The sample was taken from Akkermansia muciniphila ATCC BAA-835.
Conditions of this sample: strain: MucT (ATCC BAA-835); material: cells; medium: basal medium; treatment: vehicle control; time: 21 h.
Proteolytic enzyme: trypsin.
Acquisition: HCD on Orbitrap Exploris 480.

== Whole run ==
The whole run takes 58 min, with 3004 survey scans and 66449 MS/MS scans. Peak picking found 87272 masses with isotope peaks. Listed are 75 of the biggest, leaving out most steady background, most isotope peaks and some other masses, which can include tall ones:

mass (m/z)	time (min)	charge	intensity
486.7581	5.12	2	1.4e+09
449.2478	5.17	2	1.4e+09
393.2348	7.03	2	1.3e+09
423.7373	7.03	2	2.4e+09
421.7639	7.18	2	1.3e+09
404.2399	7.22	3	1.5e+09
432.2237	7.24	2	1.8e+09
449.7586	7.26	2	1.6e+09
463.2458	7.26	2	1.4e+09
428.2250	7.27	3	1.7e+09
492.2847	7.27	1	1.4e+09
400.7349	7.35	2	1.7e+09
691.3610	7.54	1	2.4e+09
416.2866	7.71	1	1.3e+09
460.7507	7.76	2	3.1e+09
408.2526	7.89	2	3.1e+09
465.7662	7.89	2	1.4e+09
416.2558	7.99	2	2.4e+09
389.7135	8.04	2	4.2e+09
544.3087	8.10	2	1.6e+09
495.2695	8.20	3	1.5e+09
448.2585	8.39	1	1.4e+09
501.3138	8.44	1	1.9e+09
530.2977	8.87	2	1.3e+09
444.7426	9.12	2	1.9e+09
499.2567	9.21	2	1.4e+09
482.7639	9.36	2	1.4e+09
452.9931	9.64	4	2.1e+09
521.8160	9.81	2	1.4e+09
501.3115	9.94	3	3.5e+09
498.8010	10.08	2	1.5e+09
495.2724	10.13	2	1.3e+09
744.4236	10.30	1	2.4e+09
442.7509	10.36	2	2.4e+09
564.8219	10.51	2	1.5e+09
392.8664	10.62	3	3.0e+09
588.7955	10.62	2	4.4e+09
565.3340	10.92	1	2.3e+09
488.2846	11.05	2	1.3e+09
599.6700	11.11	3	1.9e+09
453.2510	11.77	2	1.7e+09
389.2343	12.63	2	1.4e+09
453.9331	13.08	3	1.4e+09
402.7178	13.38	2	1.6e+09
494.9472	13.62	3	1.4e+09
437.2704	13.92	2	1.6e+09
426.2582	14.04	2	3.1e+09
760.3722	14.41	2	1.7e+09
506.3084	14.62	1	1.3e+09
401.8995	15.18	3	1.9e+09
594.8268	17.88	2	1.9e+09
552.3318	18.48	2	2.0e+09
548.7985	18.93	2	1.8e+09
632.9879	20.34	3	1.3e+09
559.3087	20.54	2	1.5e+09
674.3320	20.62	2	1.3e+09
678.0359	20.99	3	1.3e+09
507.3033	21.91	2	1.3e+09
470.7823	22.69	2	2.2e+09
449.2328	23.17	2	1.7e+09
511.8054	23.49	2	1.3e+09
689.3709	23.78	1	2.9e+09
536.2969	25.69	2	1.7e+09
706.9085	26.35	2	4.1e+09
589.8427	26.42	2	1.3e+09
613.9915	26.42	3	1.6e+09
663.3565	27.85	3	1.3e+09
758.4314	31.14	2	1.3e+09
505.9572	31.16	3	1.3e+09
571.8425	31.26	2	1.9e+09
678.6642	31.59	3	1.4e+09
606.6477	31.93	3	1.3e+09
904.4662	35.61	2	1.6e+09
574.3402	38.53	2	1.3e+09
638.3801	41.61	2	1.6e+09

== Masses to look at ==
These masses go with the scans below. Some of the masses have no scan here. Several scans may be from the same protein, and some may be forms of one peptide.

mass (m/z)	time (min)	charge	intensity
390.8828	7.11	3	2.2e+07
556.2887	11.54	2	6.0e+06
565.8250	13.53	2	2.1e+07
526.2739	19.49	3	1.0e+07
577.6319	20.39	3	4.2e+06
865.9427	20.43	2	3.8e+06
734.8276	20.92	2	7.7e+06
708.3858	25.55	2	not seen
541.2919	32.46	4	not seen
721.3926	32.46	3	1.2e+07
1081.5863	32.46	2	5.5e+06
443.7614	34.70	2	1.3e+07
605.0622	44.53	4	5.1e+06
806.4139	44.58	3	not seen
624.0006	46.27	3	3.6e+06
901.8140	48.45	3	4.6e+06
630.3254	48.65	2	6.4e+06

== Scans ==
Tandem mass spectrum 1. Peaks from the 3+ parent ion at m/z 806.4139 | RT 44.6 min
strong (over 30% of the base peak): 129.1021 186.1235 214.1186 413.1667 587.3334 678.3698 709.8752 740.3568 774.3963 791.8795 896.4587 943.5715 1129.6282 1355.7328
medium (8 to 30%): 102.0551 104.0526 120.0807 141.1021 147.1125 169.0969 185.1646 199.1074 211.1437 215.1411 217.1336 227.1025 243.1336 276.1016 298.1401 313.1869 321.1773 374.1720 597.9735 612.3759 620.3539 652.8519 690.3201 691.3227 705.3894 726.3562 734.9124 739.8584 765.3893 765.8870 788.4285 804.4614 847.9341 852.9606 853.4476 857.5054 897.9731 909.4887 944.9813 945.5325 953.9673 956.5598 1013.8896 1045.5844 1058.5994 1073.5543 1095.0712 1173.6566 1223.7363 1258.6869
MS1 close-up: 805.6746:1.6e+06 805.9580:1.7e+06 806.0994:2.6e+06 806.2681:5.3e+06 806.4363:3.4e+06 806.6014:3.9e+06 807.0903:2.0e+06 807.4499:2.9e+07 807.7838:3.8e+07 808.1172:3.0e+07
Leading candidate: LDDANALEAMNGVKDTLEKLEK, probability 60%
Source protein: Transporter, hydrophobe/amphiphile efflux-1 (HAE1) family (Amuc_2030, B2UP69), if the peptide is right
Identified fragments: 678.3698: y12-H2O++, 129.1021: y1-H2O+, 1355.7328: y12-H2O+, 102.0551: imm E, 909.4887: y16++, 788.4285: y14++, 147.1125: y1+, 1095.0712: y20++, 104.0526: imm M, 852.9606: y15++

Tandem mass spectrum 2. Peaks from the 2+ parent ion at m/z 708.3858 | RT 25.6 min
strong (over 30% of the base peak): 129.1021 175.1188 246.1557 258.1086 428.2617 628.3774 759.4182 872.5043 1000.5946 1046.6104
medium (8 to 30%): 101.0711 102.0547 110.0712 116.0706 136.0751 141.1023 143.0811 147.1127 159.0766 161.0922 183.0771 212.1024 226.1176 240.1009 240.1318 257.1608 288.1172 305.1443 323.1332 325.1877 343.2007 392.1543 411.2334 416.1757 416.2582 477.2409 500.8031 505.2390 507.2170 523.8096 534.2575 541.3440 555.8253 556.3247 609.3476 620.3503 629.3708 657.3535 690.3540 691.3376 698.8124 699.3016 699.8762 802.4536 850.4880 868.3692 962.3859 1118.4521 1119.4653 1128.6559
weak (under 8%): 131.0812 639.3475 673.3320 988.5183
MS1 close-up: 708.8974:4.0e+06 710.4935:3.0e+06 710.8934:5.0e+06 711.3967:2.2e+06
Leading candidate: SAEQKLMSIPGVR, probability 99%
Source protein: Transporter, hydrophobe/amphiphile efflux-1 (HAE1) family (Amuc_2030, B2UP69)
Identified fragments: 872.5043: y8+, 759.4182: y7+, 175.1188: y1+, 428.2617: y4+, 628.3774: y6+, 1000.5946: y9+, 657.3535: b6+, 159.0766: b2+, 699.8762: precursor-NH3++, 556.3247: y10-NH3++, 416.1757: b4+, 288.1172: b3+, 555.8253: y10-H2O++, 541.3440: y5+, 500.8031: y9++, 101.0711: imm Q, 1128.6559: y10+, 102.0547: imm E, 411.2334: y4-NH3+, 257.1608: y2-NH3+, 620.3503: y11-H2O++, 131.0812: a2+, 988.5183: b9+, 639.3475: b6-H2O+
Further peaks fit a co-eluting peptide: EAGIPVLQPHSLR, 2+, precursor 708.90. Ions: 258.1086: b3+, 609.3476: y5+, 850.4880: y7+, 1046.6104: y9+

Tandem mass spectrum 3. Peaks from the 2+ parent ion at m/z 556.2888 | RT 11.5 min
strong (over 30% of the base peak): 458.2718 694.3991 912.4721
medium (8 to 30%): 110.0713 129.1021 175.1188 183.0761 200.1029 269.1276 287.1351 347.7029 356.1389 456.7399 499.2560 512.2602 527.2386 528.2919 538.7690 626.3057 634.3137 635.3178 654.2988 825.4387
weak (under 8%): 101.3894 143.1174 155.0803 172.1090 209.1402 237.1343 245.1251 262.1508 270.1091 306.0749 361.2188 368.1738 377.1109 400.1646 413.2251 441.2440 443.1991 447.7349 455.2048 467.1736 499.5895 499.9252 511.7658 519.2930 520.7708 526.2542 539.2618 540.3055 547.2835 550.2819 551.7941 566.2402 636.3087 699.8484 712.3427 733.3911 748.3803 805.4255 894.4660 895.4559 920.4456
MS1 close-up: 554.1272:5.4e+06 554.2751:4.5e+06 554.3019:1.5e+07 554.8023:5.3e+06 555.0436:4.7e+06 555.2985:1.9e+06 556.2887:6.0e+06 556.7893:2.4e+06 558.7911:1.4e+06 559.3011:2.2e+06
Leading candidate: AQSMHVPVSR, probability 99%
Source protein: Transporter, hydrophobe/amphiphile efflux-1 (HAE1) family (Amuc_2030, B2UP69)
Identified fragments: 458.2718: y4+, 912.4721: y8+, 694.3991: y6+, 200.1029: b2+, 456.7399: y8++, 110.0713: imm H, 287.1351: b3+, 825.4387: y7+, 654.2988: b6+, 347.7029: y6++, 183.0761: b2-NH3+, 512.2602: y9-NH3++, 175.1188: y1+, 626.3057: a6+, 269.1276: b3-H2O+, 356.1389: internal-SMH, 547.2835: precursor-H2O++, 455.2048: internal-SMHV, 237.1343: internal-HV, 511.7658: y9-H2O++, 441.2440: y4-NH3+, 413.2251: y7++, 262.1508: y2+, 520.7708: y9++, 245.1251: y2-NH3+, 209.1402: internal-HV-CO, 894.4660: y8-H2O+, 270.1091: b3-NH3+, 400.1646: b4-H2O+, 361.2188: y3+, 172.1090: a2+, 368.1738: internal-MHV, 447.7349: y8-H2O++

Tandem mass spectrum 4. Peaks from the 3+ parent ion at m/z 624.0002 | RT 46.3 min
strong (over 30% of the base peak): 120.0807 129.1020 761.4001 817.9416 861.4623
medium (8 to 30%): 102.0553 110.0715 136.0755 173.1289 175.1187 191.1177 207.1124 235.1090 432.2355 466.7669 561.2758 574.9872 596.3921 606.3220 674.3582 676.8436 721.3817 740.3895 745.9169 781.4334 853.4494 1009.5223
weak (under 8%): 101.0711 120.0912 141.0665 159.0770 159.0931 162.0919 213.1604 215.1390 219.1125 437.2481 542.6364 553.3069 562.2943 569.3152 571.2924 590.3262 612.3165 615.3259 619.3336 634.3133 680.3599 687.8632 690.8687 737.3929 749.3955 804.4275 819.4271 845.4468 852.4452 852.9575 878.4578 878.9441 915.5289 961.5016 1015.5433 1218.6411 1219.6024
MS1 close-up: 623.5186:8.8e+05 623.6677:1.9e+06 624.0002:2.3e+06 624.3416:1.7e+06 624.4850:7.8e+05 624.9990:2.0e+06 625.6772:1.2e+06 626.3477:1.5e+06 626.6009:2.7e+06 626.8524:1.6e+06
Leading candidate: FSLFRPFNVSLEWAR as its M+1 isotope, probability 99%
Source protein: Transporter, hydrophobe/amphiphile efflux-1 (HAE1) family (Amuc_2030, B2UP69)
Identified fragments: 120.0807: imm F, 761.4001: y6+, 817.9416: y13++, 861.4623: y14++, 175.1187: y1+, 207.1124: a2+, 674.3582: y5+, 561.2758: y4+, 1009.5223: b8+, 235.1090: b2+, 432.2355: y3+, 102.0553: imm E, 1218.6411: y10+, 878.4578: b7-NH3+, 852.4452: y14-H2O++, 852.9575: y14-NH3++, 687.8632: y11++, 159.0931: imm W

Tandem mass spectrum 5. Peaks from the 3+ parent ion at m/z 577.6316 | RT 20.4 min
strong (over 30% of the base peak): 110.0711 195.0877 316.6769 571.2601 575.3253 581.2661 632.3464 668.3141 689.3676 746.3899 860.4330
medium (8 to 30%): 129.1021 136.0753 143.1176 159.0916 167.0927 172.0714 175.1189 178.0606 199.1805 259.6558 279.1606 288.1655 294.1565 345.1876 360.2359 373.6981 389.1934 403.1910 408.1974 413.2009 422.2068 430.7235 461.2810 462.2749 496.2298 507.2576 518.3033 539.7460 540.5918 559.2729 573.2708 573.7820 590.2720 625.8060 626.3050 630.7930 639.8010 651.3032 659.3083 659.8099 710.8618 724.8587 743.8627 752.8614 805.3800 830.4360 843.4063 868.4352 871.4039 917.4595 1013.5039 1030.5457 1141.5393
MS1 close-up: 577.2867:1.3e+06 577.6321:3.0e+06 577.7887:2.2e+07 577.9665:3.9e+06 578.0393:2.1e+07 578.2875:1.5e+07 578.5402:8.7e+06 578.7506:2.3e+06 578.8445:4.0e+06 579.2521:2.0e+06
Leading candidate: ILETEDLSPEEATRK, probability 90%
Source protein: Transporter, hydrophobe/amphiphile efflux-1 (HAE1) family (Amuc_2030, B2UP69)
Identified fragments: 294.1565: y5-NH3++, 830.4360: y7+, 129.1021: y1-H2O+, 199.1805: a2+, 917.4595: y8+, 1030.5457: y9+, 743.8627: y13-H2O++, 752.8614: y13++, 507.2576: y9-NH3++
Further peaks fit a co-eluting peptide: GHVNYPHWSTVGLNGGGGGTGKR, 4+, precursor 577.79. Ions: 175.1189: y1+, 195.0877: b2+, 360.2359: y3+, 408.1974: b4+, 461.2810: y4+, 518.3033: y5+, 571.2601: b5+, 575.3253: y6+, 632.3464: y7+, 668.3141: b6+, 689.3676: y8+, 746.3899: y9+, 860.4330: y10+

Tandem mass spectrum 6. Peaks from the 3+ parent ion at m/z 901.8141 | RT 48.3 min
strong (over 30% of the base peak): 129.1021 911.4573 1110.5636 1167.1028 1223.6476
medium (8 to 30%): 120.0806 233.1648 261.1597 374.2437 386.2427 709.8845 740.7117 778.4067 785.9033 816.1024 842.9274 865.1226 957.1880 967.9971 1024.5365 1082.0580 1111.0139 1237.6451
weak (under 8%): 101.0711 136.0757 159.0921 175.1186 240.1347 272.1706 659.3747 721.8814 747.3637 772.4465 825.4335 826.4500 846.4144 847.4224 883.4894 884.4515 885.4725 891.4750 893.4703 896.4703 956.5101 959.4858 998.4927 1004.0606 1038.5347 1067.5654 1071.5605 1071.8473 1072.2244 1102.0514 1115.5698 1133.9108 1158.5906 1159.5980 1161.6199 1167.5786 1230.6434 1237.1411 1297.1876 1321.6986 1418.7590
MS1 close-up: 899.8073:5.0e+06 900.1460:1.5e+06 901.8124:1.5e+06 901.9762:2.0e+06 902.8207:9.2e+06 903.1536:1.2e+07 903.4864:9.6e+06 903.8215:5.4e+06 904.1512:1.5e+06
Leading candidate: KTPELSLDSIMQKASILCDEIPAAK as its M+2 isotope, probability 85%
Source protein: Transporter, hydrophobe/amphiphile efflux-1 (HAE1) family (Amuc_2030, B2UP69)
Identified fragments: 129.1021: y1-H2O+, 386.2427: y4+, 1102.0514: b20++, 1159.5980: y11+, 959.4858: y9+, 1158.5906: b21++, 1230.6434: y12+, 101.0711: imm Q, 847.4224: y8+ isotope, 846.4144: y8+, 1067.5654: b10-NH3+

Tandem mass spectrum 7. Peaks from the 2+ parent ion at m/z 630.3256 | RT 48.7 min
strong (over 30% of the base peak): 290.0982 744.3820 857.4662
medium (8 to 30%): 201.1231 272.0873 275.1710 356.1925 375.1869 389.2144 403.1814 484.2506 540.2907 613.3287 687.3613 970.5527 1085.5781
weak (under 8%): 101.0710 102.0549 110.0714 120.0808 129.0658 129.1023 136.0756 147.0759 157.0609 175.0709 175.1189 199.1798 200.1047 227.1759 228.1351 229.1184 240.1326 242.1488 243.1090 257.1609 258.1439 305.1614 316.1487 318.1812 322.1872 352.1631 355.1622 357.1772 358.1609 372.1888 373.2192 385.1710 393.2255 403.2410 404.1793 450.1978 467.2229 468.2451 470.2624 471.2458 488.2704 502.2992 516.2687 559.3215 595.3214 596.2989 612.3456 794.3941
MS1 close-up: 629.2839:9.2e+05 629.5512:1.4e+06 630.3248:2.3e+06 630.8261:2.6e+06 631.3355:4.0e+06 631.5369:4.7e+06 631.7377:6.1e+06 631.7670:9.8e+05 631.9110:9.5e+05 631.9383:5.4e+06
Leading candidate: SSDILGFFAFR, probability 99%
Source protein: Transporter, hydrophobe/amphiphile efflux-1 (HAE1) family (Amuc_2030, B2UP69)
Identified fragments: 744.3820: y6+, 857.4662: y7+, 290.0982: b3+, 272.0873: b3-H2O+, 375.1869: a4+, 403.1814: b4+, 687.3613: y5+, 540.2907: y4+, 201.1231: internal-DI-CO, 1085.5781: y9+, 970.5527: y8+, 175.1189: y1+, 120.0808: imm F, 147.0759: a2+, 175.0709: b2+, 157.0609: b2-H2O+, 385.1710: b4-H2O+, 488.2704: a5+, 393.2255: y3+, 305.1614: y2-NH3+, 229.1184: internal-DI, 316.1487: internal-SDI, 352.1631: internal-GFF, 322.1872: y2+, 199.1798: internal-IL-CO, 516.2687: b5+, 227.1759: internal-IL, 318.1812: internal-LGF

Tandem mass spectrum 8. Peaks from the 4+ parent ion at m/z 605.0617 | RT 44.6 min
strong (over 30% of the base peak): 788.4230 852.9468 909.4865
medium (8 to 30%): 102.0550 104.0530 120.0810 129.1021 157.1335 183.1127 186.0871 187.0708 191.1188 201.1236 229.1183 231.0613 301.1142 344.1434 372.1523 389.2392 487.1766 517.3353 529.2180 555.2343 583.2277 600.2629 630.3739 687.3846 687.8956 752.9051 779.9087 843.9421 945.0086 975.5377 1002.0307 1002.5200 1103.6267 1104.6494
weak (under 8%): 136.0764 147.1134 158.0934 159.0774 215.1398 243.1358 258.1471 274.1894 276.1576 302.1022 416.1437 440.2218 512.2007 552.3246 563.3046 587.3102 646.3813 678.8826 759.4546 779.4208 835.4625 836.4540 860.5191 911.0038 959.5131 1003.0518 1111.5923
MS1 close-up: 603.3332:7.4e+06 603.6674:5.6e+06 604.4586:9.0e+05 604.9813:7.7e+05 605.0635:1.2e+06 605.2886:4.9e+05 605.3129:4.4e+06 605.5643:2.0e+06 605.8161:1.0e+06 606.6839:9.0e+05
Leading candidate: LDDANALEAMNGVKDTLEKLEK, probability 99%
Source protein: Transporter, hydrophobe/amphiphile efflux-1 (HAE1) family (Amuc_2030, B2UP69)
Identified fragments: 852.9468: y15++, 788.4230: y14++, 909.4865: y16++, 687.3846: y12++, 843.9421: y15-H2O++, 600.2629: b6+, 201.1236: a2+, 945.0086: y17++, 752.9051: y13++, 229.1183: b2+, 129.1021: y1-H2O+, 344.1434: b3+, 630.3739: y11++, 1002.0307: y18++, 779.9087: y14-NH3++, 102.0550: imm E, 1103.6267: y9+, 372.1523: internal-DANA, 186.0871: internal-AN, 231.0613: internal-DD, 301.1142: internal-DAN, 583.2277: b6-NH3+, 975.5377: y8+, 529.2180: b5+, 104.0530: imm M, 187.0708: internal-DA, 517.3353: y4+, 389.2392: y3+, 158.0934: internal-AN-CO, 276.1576: y2+, 243.1358: internal-LE, 552.3246: y9++, 779.4208: y14-H2O++, 159.0774: internal-DA-CO, 646.3813: y5+, 147.1134: y1+, 215.1398: internal-TL, 860.5191: y7+, 258.1471: y2-H2O+, 759.4546: y6+, 678.8826: y12-NH3++, 416.1437: internal-DDAN, 512.2007: b5-NH3+

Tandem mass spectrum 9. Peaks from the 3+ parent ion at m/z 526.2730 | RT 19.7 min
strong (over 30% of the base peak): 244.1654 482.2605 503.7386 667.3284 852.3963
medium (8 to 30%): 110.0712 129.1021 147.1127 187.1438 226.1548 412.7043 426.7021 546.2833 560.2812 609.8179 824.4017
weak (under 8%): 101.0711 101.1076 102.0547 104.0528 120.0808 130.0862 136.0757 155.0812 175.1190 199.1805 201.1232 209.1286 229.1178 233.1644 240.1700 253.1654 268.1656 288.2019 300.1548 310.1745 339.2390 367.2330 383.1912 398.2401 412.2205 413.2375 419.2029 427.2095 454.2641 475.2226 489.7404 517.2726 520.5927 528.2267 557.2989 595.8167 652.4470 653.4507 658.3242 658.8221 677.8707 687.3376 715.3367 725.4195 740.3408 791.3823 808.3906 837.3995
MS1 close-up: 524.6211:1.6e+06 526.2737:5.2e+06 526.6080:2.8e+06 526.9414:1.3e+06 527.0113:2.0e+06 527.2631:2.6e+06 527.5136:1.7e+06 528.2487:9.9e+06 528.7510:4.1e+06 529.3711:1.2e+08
Leading candidate: unassigned

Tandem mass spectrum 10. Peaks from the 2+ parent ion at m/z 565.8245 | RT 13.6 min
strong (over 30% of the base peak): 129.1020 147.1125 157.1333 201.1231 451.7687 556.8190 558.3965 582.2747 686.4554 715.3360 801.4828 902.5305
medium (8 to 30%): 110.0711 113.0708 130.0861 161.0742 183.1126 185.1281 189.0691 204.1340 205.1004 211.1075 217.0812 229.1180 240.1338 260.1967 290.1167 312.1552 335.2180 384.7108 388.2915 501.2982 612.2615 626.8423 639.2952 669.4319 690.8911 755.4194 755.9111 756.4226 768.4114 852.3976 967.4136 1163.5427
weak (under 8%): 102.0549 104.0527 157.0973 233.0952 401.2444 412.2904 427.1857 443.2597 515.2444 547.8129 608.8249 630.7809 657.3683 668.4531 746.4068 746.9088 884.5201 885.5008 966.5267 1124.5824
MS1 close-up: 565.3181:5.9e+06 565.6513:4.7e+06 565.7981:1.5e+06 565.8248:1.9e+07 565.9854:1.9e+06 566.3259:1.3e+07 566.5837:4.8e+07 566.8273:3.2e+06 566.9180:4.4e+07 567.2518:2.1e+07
Leading candidate: EVTDQGIKIK, probability 99%
Source protein: Transporter, hydrophobe/amphiphile efflux-1 (HAE1) family (Amuc_2030, B2UP69)
Identified fragments: 902.5305: y8+, 201.1231: a2+, 129.1020: y1-H2O+, 556.8190: precursor-H2O++, 147.1125: y1+, 451.7687: y8++, 801.4828: y7+, 558.3965: y5+, 686.4554: y6+, 229.1180: b2+, 388.2915: y3+, 669.4319: y6-NH3+, 312.1552: b3-H2O+, 130.0861: y1-NH3+, 211.1075: b2-H2O+, 612.2615: b6-H2O+, 260.1967: y2+, 217.0812: internal-TD, 335.2180: y6-NH3++, 501.2982: y9++, 966.5267: b9-H2O+, 102.0549: a1+, 427.1857: b4-H2O+, 443.2597: y8-NH3++, 401.2444: y7++, 885.5008: y8-NH3+, 884.5201: y8-H2O+, 412.2904: internal-GIKI
Further peaks fit a co-eluting peptide: GMTMNPVDHPNGGGEGK, 3+, precursor 566.58. Ions: 189.0691: b2+, 204.1340: y2+, 290.1167: b3+, 715.3360: y8+, 852.3976: y9+, 1163.5427: y12+

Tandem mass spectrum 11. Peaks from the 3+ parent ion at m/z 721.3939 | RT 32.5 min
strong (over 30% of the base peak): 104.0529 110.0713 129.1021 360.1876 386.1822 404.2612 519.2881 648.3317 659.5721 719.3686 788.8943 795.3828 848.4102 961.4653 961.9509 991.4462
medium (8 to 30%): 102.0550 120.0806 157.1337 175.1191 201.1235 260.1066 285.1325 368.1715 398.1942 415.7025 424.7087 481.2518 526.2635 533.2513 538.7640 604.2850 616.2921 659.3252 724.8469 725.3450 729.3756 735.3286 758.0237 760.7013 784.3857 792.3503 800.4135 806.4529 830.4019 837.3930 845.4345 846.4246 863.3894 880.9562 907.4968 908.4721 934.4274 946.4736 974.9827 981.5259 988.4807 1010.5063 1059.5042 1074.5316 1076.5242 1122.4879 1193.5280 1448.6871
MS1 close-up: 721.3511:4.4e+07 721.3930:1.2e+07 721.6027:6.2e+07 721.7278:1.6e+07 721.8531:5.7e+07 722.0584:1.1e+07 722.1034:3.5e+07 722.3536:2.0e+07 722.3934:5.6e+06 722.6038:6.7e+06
Leading candidate: VTNDLLDKINKLPGTMYAR, probability 60%
Source protein: Transporter, hydrophobe/amphiphile efflux-1 (HAE1) family (Amuc_2030, B2UP69), if the peptide is right
Identified fragments: 795.3828: y7+, 104.0529: imm M, 201.1235: b2+, 398.1942: y7++, 981.5259: y17++, 175.1191: y1+, 908.4721: y8+
Further peaks fit a co-eluting peptide: FTHFAMGAAGMALKDSGLDLEAEDKTR, 4+, precursor 721.35. Ions: 386.1822: b3+, 404.2612: y3+, 519.2881: y4+, 533.2513: b4+, 604.2850: b5+, 648.3317: y5+, 719.3686: y6+, 735.3286: b6+, 792.3503: b7+, 848.4102: y7+, 863.3894: b8+, 934.4274: b9+, 991.4462: b10+, 1076.5242: y9+, 1122.4879: b11+, 1193.5280: b12+, 1448.6871: y13+

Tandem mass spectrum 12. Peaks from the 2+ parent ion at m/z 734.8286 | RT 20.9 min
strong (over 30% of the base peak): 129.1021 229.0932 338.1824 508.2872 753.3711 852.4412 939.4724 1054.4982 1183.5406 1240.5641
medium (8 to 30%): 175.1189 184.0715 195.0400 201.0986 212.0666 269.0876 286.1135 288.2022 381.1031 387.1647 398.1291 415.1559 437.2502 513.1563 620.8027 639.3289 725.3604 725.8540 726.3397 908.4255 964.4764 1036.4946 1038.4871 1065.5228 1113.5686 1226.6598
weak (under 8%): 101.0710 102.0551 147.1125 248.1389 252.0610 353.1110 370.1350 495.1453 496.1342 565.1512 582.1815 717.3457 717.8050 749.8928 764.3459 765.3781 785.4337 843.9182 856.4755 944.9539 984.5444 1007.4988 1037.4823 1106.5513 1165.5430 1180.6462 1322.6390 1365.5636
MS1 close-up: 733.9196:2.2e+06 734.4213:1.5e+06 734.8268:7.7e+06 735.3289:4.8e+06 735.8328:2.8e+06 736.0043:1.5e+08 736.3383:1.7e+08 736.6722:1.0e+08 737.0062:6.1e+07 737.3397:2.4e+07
Leading candidate: NNGEDSVNMAVYR, probability 99%
Source protein: Transporter, hydrophobe/amphiphile efflux-1 (HAE1) family (Amuc_2030, B2UP69)
Identified fragments: 753.3711: y6+, 1054.4982: y9+, 1240.5641: y11+, 939.4724: y8+, 229.0932: b2+, 852.4412: y7+, 508.2872: y4+, 338.1824: y2+, 1183.5406: y10+, 639.3289: y5+, 175.1189: y1+, 437.2502: y3+, 212.0666: b2-NH3+, 286.1135: b3+, 269.0876: b3-NH3+, 387.1647: a4+, 398.1291: b4-NH3+, 513.1563: b5-NH3+, 201.0986: a2+, 415.1559: b4+, 1036.4946: y9-H2O+, 102.0551: imm E

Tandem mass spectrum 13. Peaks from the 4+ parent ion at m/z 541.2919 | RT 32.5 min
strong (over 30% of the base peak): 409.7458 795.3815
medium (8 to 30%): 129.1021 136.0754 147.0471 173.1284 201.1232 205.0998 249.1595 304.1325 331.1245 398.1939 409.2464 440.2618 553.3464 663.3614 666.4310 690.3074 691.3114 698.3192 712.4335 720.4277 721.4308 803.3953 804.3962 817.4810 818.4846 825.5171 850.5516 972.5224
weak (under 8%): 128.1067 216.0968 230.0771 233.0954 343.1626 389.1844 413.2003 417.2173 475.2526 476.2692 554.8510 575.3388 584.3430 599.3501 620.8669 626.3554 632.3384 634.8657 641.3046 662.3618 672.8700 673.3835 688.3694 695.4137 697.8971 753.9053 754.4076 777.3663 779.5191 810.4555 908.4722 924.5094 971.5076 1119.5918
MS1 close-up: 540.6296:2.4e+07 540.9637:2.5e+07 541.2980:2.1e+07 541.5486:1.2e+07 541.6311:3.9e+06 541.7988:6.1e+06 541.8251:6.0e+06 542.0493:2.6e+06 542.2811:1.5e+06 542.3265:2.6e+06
Leading candidate: VTNDLLDKINKLPGTMYAR, probability 90%
Source protein: Transporter, hydrophobe/amphiphile efflux-1 (HAE1) family (Amuc_2030, B2UP69)
Identified fragments: 795.3815: y7+, 398.1939: y7++, 173.1284: a2+, 136.0754: imm Y, 698.3192: y6+, 201.1232: b2+, 331.1245: internal-TND, 972.5224: y17-H2O++, 663.3614: b18+++, 389.1844: y7-H2O++, 343.1626: internal-NDL, 908.4722: y8+, 754.4076: y13++ isotope, 641.3046: y5+, 810.4555: y14++, 753.9053: y13++, 688.3694: y18+++, 632.3384: y11++, 777.3663: y7-H2O+, 924.5094: y16++
Further peaks fit a co-eluting peptide: TMALLIPAPR, 2+, precursor 541.82. Ions: 233.0954: b2+, 304.1325: b3+, 417.2173: b4+, 440.2618: y4+, 553.3464: y5+, 666.4310: y6+, 850.5516: y8+

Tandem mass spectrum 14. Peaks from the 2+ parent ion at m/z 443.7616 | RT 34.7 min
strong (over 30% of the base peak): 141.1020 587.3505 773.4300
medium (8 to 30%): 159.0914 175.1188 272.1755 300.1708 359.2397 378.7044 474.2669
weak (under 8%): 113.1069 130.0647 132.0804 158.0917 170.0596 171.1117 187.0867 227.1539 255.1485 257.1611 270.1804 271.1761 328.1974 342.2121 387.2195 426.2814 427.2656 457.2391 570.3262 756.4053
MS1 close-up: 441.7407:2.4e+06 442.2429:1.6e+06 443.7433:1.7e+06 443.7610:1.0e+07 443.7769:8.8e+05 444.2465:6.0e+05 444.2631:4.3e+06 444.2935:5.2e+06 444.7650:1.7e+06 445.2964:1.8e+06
Leading candidate: IWLDALR, probability 99%
Source protein: Transporter, hydrophobe/amphiphile efflux-1 (HAE1) family (Amuc_2030, B2UP69)
Identified fragments: 587.3505: y5+, 773.4300: y6+, 272.1755: a2+, 474.2669: y4+, 359.2397: y3+, 175.1188: y1+, 300.1708: b2+, 159.0914: imm W, 378.7044: y6-NH3++, 570.3262: y5-NH3+, 457.2391: y4-NH3+, 271.1761: y2-NH3+, 756.4053: y6-NH3+, 158.0917: y1-NH3+, 342.2121: y3-NH3+, 387.2195: y6++

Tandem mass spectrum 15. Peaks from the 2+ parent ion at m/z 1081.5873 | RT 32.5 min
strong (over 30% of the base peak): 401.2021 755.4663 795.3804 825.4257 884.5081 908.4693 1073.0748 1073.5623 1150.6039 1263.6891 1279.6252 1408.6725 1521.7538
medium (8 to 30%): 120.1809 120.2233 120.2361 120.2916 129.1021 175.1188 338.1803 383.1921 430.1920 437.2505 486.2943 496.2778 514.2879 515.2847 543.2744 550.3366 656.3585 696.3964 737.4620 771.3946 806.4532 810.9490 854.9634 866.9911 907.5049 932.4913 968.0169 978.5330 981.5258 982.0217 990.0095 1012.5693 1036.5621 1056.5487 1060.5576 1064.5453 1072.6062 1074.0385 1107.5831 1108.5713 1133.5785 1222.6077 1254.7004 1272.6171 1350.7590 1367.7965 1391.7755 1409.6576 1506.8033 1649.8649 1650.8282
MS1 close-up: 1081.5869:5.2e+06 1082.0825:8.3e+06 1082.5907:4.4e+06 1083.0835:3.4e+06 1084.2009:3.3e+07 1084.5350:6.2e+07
Leading candidate: VTNDLLDKINKLPGTMYAR, probability 99%
Source protein: Transporter, hydrophobe/amphiphile efflux-1 (HAE1) family (Amuc_2030, B2UP69)
Identified fragments: 795.3804: y7+, 1073.0748: precursor-NH3++, 1150.6039: y10+, 908.4693: y8+, 1263.6891: y11+, 1367.7965: b12+, 1012.5693: b9+, 175.1188: y1+, 1391.7755: y12+, 866.9911: y15++, 430.1920: b4+, 543.2744: b5+, 1506.8033: y13+, 1036.5621: y9+, 696.3964: y12++, 771.3946: b7+, 515.2847: a5+, 982.0217: y17++ isotope, 1350.7590: b12-NH3+, 1254.7004: b11+, 656.3585: b6+, 1133.5785: y10-NH3+, 981.5258: y17++

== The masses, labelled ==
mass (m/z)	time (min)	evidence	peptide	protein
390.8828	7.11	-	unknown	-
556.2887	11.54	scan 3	AQSMHVPVSR	Transporter, hydrophobe/amphiphile efflux-1 (HAE1) family (B2UP69)
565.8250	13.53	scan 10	EVTDQGIKIK	Transporter, hydrophobe/amphiphile efflux-1 (HAE1) family (B2UP69)
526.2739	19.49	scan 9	unknown	-
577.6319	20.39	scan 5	ILETEDLSPEEATRK	Transporter, hydrophobe/amphiphile efflux-1 (HAE1) family (B2UP69)
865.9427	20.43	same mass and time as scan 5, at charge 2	ILETEDLSPEEATRK	Transporter, hydrophobe/amphiphile efflux-1 (HAE1) family (B2UP69)
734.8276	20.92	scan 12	NNGEDSVNMAVYR	Transporter, hydrophobe/amphiphile efflux-1 (HAE1) family (B2UP69)
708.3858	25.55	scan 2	SAEQKLMSIPGVR	Transporter, hydrophobe/amphiphile efflux-1 (HAE1) family (B2UP69)
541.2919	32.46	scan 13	VTNDLLDKINKLPGTMYAR	Transporter, hydrophobe/amphiphile efflux-1 (HAE1) family (B2UP69)
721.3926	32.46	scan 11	VTNDLLDKINKLPGTMYAR (uncertain)	Transporter, hydrophobe/amphiphile efflux-1 (HAE1) family (B2UP69), if the peptide is right
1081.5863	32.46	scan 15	VTNDLLDKINKLPGTMYAR	Transporter, hydrophobe/amphiphile efflux-1 (HAE1) family (B2UP69)
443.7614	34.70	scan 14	IWLDALR	Transporter, hydrophobe/amphiphile efflux-1 (HAE1) family (B2UP69)
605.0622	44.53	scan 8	LDDANALEAMNGVKDTLEKLEK	Transporter, hydrophobe/amphiphile efflux-1 (HAE1) family (B2UP69)
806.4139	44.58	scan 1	LDDANALEAMNGVKDTLEKLEK (uncertain)	Transporter, hydrophobe/amphiphile efflux-1 (HAE1) family (B2UP69), if the peptide is right
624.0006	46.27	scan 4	FSLFRPFNVSLEWAR as its M+1 isotope	Transporter, hydrophobe/amphiphile efflux-1 (HAE1) family (B2UP69)
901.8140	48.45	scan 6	KTPELSLDSIMQKASILCDEIPAAK as its M+2 isotope	Transporter, hydrophobe/amphiphile efflux-1 (HAE1) family (B2UP69)
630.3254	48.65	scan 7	SSDILGFFAFR	Transporter, hydrophobe/amphiphile efflux-1 (HAE1) family (B2UP69)

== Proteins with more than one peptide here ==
- Scans 2, 3, 4, 5, 6, 7, 8, 10, 12, 13, 14 and 15: 11 peptides of Transporter, hydrophobe/amphiphile efflux-1 (HAE1) family (Amuc_2030, B2UP69). These scans cover residues 122-131, 134-144, 186-192, 279-313, 417-431, 505-519, 588-600, 632-656, 692-710 and 729-738 of its 1035 residues. Scans 1 and 11 may belong here too.